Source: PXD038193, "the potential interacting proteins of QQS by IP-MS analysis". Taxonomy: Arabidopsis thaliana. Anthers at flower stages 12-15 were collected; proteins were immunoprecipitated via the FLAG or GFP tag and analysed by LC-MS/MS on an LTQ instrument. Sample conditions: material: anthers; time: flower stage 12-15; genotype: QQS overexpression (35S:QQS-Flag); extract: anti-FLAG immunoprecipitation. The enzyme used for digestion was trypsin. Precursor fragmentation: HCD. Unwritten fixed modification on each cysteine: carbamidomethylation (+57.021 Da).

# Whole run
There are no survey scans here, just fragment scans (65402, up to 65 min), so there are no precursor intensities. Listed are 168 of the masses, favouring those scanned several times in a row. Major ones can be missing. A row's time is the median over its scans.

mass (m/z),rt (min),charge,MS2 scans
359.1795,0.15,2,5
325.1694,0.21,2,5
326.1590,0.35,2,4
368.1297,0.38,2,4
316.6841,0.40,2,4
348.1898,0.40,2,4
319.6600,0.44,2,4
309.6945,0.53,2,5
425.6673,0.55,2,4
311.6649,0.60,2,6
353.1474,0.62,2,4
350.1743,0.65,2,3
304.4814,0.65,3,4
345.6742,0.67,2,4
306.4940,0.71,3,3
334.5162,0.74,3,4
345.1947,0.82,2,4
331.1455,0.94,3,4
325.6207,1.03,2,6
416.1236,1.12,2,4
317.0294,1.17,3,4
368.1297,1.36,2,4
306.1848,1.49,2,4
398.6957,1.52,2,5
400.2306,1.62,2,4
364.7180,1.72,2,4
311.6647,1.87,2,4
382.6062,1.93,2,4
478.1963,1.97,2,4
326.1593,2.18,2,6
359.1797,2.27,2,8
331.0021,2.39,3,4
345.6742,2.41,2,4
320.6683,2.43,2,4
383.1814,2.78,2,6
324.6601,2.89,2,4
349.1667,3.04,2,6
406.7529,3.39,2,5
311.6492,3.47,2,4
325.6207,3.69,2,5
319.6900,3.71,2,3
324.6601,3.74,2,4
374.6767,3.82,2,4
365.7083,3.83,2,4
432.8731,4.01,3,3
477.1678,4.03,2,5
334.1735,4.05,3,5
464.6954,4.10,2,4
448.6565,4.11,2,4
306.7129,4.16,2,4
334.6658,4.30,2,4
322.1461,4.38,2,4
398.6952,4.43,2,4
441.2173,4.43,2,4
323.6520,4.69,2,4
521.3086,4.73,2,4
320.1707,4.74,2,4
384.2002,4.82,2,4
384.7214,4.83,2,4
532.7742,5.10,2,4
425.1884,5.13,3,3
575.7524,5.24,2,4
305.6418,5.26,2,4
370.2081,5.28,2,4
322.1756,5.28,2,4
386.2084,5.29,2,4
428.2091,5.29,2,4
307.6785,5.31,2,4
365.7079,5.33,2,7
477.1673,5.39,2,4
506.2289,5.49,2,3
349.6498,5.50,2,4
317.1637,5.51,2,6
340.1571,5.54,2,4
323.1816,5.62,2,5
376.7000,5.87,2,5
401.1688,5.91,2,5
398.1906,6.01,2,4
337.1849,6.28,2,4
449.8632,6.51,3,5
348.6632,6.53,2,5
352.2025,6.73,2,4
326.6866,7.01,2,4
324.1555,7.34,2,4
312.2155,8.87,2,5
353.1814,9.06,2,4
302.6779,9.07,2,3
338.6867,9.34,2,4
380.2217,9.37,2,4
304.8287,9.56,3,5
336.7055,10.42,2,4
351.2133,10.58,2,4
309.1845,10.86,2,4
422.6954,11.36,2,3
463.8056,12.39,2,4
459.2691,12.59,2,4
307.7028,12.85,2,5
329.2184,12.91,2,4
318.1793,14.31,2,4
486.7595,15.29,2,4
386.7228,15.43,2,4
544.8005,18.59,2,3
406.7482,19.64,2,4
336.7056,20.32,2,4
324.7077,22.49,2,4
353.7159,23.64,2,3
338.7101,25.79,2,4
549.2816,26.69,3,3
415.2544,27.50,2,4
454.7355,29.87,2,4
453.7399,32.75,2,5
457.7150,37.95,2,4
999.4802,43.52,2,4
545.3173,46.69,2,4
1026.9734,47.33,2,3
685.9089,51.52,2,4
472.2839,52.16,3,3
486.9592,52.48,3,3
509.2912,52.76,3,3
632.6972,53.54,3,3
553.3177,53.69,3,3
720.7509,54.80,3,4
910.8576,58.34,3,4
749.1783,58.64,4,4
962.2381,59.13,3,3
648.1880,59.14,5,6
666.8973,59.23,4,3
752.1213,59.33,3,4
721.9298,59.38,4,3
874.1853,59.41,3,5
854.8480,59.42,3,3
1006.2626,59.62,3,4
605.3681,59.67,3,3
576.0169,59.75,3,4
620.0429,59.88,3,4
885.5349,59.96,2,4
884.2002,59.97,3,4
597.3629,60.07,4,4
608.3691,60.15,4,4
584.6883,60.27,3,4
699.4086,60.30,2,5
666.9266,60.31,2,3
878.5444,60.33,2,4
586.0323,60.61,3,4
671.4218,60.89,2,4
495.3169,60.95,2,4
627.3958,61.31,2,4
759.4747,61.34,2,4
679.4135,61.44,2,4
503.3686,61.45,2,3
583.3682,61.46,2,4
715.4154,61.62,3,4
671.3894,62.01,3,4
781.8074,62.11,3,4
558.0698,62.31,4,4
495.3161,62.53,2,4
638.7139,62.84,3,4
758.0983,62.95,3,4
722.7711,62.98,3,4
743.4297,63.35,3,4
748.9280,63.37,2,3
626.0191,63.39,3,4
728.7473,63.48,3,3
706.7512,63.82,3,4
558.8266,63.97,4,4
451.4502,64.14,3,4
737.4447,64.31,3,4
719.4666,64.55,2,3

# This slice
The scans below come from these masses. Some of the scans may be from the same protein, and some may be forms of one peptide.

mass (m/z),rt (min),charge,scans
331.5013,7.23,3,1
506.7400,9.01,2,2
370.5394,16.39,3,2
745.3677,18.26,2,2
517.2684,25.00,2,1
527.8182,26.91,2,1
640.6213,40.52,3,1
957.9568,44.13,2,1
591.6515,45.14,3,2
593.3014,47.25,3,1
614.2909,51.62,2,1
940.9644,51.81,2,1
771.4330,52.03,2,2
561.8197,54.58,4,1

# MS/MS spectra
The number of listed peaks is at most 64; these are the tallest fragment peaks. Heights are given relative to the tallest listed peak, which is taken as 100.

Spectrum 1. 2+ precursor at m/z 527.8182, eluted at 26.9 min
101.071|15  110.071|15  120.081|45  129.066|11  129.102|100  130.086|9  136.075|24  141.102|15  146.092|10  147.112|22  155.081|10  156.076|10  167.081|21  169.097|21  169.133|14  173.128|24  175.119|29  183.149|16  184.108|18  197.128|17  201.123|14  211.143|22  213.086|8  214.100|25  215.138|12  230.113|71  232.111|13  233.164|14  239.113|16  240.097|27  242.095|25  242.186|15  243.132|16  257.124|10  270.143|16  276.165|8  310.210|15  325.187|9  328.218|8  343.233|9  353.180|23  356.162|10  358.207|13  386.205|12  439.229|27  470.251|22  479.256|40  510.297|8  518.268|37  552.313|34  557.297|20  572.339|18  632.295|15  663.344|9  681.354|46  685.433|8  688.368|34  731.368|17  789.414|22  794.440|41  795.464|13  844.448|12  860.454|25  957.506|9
Leading candidate: QQLLTLKPN
ID confidence: secure
From: N-terminal acetyltransferase A complex auxiliary subunit NAA15 (NAA15, Q8VZM1)
Explained peaks: a1 = 101.07, y2-NH3 = 213.09, y2 = 230.11, b2-H2O = 239.11, b2-NH3 = 240.10, b2 = 257.12, b3-NH3 = 353.18, y3 = 358.21, y5 = 572.34

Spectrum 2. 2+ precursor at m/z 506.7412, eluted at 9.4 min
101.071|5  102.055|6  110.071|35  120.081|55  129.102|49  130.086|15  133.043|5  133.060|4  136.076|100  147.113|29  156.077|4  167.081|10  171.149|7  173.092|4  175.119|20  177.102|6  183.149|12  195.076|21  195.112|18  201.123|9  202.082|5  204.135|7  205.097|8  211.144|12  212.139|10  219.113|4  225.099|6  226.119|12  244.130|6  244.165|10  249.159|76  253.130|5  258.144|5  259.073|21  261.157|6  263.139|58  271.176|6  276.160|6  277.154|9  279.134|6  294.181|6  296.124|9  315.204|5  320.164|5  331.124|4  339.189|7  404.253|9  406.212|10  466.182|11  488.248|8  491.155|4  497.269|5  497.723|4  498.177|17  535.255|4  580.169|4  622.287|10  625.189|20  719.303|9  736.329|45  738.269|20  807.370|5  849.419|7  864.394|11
Leading candidate: YINSECVK
ID confidence: secure
From: N-terminal acetyltransferase A complex auxiliary subunit NAA15 (NAA15, Q8VZM1)
Explained peaks: imm. E = 102.06, y1-H2O = 129.10, y1-NH3 = 130.09, imm. C(cam) = 133.04, imm. Y = 136.08, y1 = 147.11, a2 = 249.16, b2 = 277.15, NSE internal = 331.12, y3 = 406.21, NSEC internal = 491.16, y4 = 535.26, y5 = 622.29, y6-NH3 = 719.30, y6 = 736.33, y7 = 849.42

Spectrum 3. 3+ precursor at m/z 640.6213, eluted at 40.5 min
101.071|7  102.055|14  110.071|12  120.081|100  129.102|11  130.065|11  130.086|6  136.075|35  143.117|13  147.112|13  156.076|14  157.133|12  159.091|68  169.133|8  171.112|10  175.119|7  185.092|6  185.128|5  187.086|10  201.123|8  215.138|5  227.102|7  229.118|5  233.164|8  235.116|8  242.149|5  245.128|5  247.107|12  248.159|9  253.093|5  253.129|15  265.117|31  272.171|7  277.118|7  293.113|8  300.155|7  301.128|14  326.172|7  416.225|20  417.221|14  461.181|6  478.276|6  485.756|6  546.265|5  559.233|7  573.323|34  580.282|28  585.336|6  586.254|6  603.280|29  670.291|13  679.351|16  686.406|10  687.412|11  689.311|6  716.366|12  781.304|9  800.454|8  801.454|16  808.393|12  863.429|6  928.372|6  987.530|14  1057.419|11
Leading candidate: GGGHDEIDFEFLGNNNGK
ID confidence: probable
From: Xyloglucan endotransglucosylase/hydrolase protein 3 (XTH3, Q9LJR7)
Explained peaks: imm. E = 102.06, imm. H = 110.07, imm. F = 120.08, y1-H2O = 129.10, y1-NH3 = 130.09, y1 = 147.11, y5-NH3²⁺ = 265.12, y5 = 546.27, y6-NH3 = 586.25, y6 = 603.28, y7 = 716.37, b8 = 781.30, y8 = 863.43, b9 = 928.37, b10 = 1057.42

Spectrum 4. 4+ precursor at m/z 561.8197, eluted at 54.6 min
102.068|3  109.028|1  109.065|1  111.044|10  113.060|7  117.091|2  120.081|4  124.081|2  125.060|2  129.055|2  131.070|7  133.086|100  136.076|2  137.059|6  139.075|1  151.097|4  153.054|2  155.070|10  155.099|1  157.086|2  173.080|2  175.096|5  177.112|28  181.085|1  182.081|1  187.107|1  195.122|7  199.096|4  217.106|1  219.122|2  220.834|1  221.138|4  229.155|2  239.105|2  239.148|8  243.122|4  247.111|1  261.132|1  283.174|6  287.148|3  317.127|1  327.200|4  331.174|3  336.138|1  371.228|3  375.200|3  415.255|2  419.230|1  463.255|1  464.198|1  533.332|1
Leading candidate: unidentified

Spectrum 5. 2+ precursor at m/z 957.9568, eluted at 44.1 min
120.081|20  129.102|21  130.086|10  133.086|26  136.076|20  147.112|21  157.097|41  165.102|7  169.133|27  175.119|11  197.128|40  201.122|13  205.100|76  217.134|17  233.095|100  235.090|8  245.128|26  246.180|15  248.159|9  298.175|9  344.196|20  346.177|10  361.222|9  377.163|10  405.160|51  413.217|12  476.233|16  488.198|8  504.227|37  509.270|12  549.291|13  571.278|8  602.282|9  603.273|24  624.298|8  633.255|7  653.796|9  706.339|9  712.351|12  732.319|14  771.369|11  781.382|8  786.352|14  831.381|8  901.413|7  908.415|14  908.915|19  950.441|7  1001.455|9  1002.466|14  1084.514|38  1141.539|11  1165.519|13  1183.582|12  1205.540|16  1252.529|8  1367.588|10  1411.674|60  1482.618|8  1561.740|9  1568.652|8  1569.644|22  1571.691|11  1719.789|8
Leading candidate: VPFCPMVGSEVYSSEVK
ID confidence: secure
From: RuvB-like protein 1 (RIN1, Q9FMR9)
Explained peaks: imm. F = 120.08, y1-H2O = 129.10, y1-NH3 = 130.09, imm. Y = 136.08, y1 = 147.11, a2 = 169.13, b2 = 197.13, y2 = 246.18, b3 = 344.20, PFC internal = 405.16, a4 = 476.23, CPMV internal = 488.20, b4 = 504.23, y5 = 549.29, PFCPM internal = 633.26, y13²⁺ = 706.34, y6 = 712.35, b6 = 732.32, y14²⁺ = 786.35, b7 = 831.38, y16²⁺ = 908.42, y16²⁺ M+1 = 908.92, y10 = 1084.51, y11 = 1183.58, y13 = 1411.67, y14 = 1571.69
Apparently also in the isolation window: TMISDSDYTEFDNFTK (2+), giving b2 = 233.10, y2 = 248.16, b3 = 346.18, y4 = 509.27, y5 = 624.30, y6 = 771.37, y8 = 1001.46

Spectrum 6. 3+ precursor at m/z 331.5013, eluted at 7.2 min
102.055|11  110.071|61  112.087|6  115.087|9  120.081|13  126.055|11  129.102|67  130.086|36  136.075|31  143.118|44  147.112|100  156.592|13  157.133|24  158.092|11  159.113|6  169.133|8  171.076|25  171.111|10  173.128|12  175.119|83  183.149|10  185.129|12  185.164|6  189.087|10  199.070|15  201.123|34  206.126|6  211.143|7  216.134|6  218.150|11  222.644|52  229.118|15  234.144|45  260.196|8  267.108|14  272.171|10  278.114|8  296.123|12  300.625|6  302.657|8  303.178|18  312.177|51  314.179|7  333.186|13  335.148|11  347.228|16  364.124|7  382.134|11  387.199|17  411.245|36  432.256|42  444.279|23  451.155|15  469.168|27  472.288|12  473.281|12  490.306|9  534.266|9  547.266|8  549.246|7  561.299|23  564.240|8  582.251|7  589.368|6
Leading candidate: HEDSLVHR
ID confidence: secure
From: N-terminal acetyltransferase A complex auxiliary subunit NAA15 (NAA15, Q8VZM1)
Explained peaks: imm. E = 102.06, imm. H = 110.07, imm. R-NH3 = 112.09, y2²⁺ = 156.59, y1-NH3 = 158.09, y1 = 175.12, y3²⁺ = 206.13, b2 = 267.11, y2 = 312.18, b3-H2O = 364.12, b3 = 382.13, y3 = 411.25, b4-H2O = 451.16, b4 = 469.17, b5-H2O = 564.24, b5 = 582.25

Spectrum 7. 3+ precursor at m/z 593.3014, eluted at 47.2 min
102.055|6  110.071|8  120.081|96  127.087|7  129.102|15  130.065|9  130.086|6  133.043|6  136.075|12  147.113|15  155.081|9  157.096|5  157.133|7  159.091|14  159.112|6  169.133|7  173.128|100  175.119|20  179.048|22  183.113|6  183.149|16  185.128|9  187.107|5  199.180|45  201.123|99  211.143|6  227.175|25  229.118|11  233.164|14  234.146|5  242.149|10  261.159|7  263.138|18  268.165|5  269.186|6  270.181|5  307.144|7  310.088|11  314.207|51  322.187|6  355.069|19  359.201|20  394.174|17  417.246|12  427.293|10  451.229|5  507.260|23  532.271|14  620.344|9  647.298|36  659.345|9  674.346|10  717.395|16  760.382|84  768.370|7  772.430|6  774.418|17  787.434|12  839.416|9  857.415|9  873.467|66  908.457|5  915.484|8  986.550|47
Leading candidate: ALHETFSAFGPILSCK
ID confidence: secure
From: Polyadenylate-binding protein 8 (PAB8, Q9FXA2)
Explained peaks: imm. E = 102.06, imm. H = 110.07, imm. F = 120.08, y1-H2O = 129.10, y1-NH3 = 130.09, imm. C(cam) = 133.04, y1 = 147.11, a2 = 157.13, b2 = 185.13, GPI internal = 268.17, y2 = 307.14, ILS internal = 314.21, b3 = 322.19, y6²⁺ = 359.20, y3 = 394.17, b4 = 451.23, y4 = 507.26, y5 = 620.34, y6 = 717.40, b7-H2O = 768.37, y7 = 774.42, b8 = 857.42

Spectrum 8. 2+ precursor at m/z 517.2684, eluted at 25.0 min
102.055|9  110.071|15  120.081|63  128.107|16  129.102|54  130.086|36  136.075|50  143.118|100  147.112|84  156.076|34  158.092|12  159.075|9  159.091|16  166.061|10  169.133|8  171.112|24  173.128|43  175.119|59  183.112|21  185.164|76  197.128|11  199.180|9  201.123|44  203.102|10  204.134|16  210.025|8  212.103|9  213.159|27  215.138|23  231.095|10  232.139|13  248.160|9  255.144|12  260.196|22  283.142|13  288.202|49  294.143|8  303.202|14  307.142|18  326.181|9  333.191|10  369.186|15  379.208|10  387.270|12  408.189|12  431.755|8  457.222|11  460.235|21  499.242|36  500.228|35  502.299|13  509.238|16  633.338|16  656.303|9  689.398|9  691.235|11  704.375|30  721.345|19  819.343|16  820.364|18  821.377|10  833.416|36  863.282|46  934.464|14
Leading candidate: VTEAMDVLR
ID confidence: secure
From: Polyadenylate-binding protein 8 (PAB8, Q9FXA2)
Explained peaks: imm. E = 102.06, y1-NH3 = 158.09, a2 = 173.13, y1 = 175.12, b2-H2O = 183.11, b2 = 201.12, y2 = 288.20, y3 = 387.27, y4 = 502.30, y5 = 633.34, y6 = 704.38, y7 = 833.42, y8 = 934.46

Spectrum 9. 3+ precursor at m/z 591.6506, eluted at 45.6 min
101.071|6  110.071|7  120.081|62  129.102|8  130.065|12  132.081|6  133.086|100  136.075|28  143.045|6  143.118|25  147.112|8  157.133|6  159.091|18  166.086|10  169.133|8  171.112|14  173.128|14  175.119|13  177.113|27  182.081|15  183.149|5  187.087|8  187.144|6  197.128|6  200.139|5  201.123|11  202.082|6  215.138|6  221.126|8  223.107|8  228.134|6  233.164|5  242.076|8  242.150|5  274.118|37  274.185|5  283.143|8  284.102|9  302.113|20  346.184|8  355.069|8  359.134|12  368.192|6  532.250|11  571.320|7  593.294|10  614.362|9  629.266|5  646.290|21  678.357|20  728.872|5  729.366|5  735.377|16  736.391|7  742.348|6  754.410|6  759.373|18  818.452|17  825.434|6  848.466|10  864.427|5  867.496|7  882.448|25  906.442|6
Leading candidate: PVTLQTNLFLNGEGNR
ID confidence: secure
From: Xyloglucan endotransglucosylase/hydrolase protein 3 (XTH3, Q9LJR7)
Explained peaks: imm. Q = 101.07, imm. F = 120.08, a2 = 169.13, y1 = 175.12, b2 = 197.13, y3 = 346.18, y5 = 532.25, y6-NH3 = 629.27, y6 = 646.29, b7-H2O = 736.39, y7-NH3 = 742.35, b7 = 754.41, y7 = 759.37, b8 = 867.50, y8 = 906.44

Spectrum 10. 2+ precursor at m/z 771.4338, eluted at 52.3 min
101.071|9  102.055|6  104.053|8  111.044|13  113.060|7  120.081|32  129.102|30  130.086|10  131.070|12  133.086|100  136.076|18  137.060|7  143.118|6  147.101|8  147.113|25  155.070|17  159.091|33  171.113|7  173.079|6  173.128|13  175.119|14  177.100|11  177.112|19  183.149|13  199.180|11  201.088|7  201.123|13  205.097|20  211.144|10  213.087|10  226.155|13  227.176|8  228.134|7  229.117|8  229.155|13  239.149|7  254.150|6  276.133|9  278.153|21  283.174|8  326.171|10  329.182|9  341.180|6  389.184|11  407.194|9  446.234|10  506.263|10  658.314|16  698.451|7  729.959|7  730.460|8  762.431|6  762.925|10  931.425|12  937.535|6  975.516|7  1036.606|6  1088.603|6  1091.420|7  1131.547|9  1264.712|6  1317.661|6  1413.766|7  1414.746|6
Leading candidate: KPDILEQLVVEMK
ID confidence: secure
From: N-terminal acetyltransferase A complex auxiliary subunit NAA15 (NAA15, Q8VZM1)
Explained peaks: imm. Q = 101.07, imm. E = 102.06, imm. M = 104.05, y1-H2O = 129.10, y1-NH3 = 130.09, y1 = 147.11, b2 = 226.16, y2 = 278.15, PDI internal = 326.17, b3 = 341.18, y3-H2O = 389.18, y3 = 407.19, y4 = 506.26, p-H2O²⁺ = 762.43, p-NH3²⁺ = 762.93, b8 = 937.54, y8 = 975.52, b9 = 1036.61, y9 = 1088.60, b11 = 1264.71, y12 = 1413.77

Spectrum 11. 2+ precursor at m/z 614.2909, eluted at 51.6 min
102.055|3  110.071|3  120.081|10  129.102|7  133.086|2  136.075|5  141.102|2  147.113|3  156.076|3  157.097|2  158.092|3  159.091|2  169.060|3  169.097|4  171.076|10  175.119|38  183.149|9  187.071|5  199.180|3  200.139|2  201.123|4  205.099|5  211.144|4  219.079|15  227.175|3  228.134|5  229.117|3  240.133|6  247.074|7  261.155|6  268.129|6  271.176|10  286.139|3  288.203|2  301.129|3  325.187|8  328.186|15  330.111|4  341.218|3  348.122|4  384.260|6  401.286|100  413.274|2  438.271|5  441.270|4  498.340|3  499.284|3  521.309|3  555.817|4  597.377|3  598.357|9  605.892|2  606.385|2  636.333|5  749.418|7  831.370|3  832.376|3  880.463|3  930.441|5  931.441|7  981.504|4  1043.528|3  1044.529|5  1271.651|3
Leading candidate: DMTMLDFLNK
ID confidence: secure
From: Tyrosine--tRNA ligase, chloroplastic/mitochondrial (EMB2768, Q9M876)
Explained peaks: imm. F = 120.08, y1-H2O = 129.10, y1 = 147.11, a2 = 219.08, b2 = 247.07, y2 = 261.16, b3-H2O = 330.11, b3 = 348.12, y4 = 521.31, y5 = 636.33, y6 = 749.42, y7 = 880.46, y8 = 981.50

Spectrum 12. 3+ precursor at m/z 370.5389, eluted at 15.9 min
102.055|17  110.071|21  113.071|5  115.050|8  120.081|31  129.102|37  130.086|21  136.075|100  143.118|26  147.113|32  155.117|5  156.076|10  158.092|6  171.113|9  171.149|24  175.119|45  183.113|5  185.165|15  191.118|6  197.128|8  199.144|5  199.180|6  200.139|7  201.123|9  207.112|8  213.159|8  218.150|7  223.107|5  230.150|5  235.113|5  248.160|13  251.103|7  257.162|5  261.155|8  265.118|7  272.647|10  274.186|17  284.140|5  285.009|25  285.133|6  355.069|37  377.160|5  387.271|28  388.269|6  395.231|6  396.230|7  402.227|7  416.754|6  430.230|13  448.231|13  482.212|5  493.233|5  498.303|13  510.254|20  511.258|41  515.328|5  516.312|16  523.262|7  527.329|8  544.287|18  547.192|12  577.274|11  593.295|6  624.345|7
Leading candidate: KTEAYELVR picked at isotope +1
ID confidence: secure
From: N-terminal acetyltransferase A complex auxiliary subunit NAA15 (NAA15, Q8VZM1)
Explained peaks: imm. E = 102.06, imm. Y = 136.08, y1-NH3 = 158.09, y1 = 175.12, b2 = 230.15, y2-NH3 = 257.16, y2 = 274.19, y3 = 387.27, b4 = 430.23, y4-H2O = 498.30, y4 = 516.31, b5 = 593.30

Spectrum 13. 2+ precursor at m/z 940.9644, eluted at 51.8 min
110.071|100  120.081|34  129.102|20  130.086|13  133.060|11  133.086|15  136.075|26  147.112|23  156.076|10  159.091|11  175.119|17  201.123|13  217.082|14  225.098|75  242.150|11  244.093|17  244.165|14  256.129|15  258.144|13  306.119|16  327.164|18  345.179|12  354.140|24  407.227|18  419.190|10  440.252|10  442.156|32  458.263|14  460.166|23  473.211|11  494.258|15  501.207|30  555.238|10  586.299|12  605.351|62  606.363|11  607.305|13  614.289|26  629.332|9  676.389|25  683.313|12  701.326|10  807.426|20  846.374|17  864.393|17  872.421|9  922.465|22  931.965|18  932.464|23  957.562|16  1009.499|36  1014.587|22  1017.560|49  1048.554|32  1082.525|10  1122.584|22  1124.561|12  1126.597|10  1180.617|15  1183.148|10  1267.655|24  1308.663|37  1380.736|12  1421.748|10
Leading candidate: SEDGAIWLSPSMLSPYK
ID confidence: probable
From: Tyrosine--tRNA ligase, chloroplastic/mitochondrial (EMB2768, Q9M876)
Explained peaks: y1-H2O = 129.10, y1-NH3 = 130.09, imm. Y = 136.08, y1 = 147.11, imm. W = 159.09, b2 = 217.08, GAI internal = 242.15, DGA internal = 244.09, y3 = 407.23, b5-H2O = 442.16, b5 = 460.17, y4 = 494.26, b6-H2O = 555.24, b8 = 872.42, y8 = 922.47, y9 = 1009.50, y10 = 1122.58, y11 = 1308.66, y12 = 1421.75
Apparently also in the isolation window: ATTALLGVPLGHNSSFLEGPALAPPHVR (3+), giving y1 = 175.12, b4 = 345.18, b5 = 458.26, y5 = 605.35, y6 = 676.39, y9 = 957.56, y10 = 1014.59

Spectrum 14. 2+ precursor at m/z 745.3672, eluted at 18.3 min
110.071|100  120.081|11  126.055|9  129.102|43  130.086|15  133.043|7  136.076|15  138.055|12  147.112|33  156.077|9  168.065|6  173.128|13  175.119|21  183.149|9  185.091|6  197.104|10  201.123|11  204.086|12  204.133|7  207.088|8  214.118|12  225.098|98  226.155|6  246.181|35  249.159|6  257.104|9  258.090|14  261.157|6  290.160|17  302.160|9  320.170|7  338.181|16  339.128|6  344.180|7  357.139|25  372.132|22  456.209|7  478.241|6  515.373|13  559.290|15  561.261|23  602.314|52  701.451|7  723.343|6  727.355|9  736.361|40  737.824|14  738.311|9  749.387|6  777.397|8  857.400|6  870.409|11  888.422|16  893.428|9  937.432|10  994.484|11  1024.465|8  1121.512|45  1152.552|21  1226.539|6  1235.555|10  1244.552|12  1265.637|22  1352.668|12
Leading candidate: HSIGTTGSFPGSDVK
ID confidence: secure
From: N-terminal acetyltransferase A complex auxiliary subunit NAA15 (NAA15, Q8VZM1)
Explained peaks: imm. H = 110.07, imm. F = 120.08, y1-H2O = 129.10, y1-NH3 = 130.09, y1 = 147.11, SI-CO internal = 173.13, a2 = 197.10, SI internal = 201.12, b2-H2O = 207.09, b2 = 225.10, y2 = 246.18, b3-H2O = 320.17, b3 = 338.18, y3-NH3 = 344.18, PGSD internal = 357.14, PGSDV internal = 456.21, b5-H2O = 478.24, y6 = 602.31, b8-H2O = 723.34, p-H2O²⁺ = 736.36, y7 = 749.39, b9-H2O = 870.41, b9 = 888.42, y9 = 893.43, y10 = 994.48, y12 = 1152.55, b13-H2O = 1226.54, b13 = 1244.55, y13 = 1265.64, y14 = 1352.67

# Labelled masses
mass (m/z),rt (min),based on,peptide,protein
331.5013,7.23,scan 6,HEDSLVHR,NAA15
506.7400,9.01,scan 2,YINSECVK,NAA15
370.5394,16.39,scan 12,KTEAYELVR picked at isotope +1,NAA15
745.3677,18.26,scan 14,HSIGTTGSFPGSDVK,NAA15
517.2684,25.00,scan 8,VTEAMDVLR,PAB8
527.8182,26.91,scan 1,QQLLTLKPN,NAA15
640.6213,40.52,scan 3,GGGHDEIDFEFLGNNNGK,XTH3
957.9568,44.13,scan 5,VPFCPMVGSEVYSSEVK,RIN1
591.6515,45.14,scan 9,PVTLQTNLFLNGEGNR,XTH3
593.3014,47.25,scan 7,ALHETFSAFGPILSCK,PAB8
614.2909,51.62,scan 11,DMTMLDFLNK,EMB2768
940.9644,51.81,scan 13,SEDGAIWLSPSMLSPYK,EMB2768
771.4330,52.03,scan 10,KPDILEQLVVEMK,NAA15
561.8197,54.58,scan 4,no label,-

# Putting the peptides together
- Scans 1, 2, 6, 10, 12 and 14: 6 peptides of N-terminal acetyltransferase A complex auxiliary subunit NAA15 (NAA15, Q8VZM1). These scans cover residues 59-67, 135-143, 346-373, 449-456 and 759-766 of its 897 residues.
- Scans 3 and 9: 2 peptides of Xyloglucan endotransglucosylase/hydrolase protein 3 (XTH3, Q9LJR7). These scans cover residues 104-137 of its 290 residues.
- Scans 7 and 8: 2 peptides of Polyadenylate-binding protein 8 (PAB8, Q9FXA2). These scans cover residues 148-163 and 638-646 of its 671 residues.
- Scans 11 and 13: 2 peptides of Tyrosine--tRNA ligase, chloroplastic/mitochondrial (EMB2768, Q9M876). These scans cover residues 214-223 and 322-338 of its 511 residues.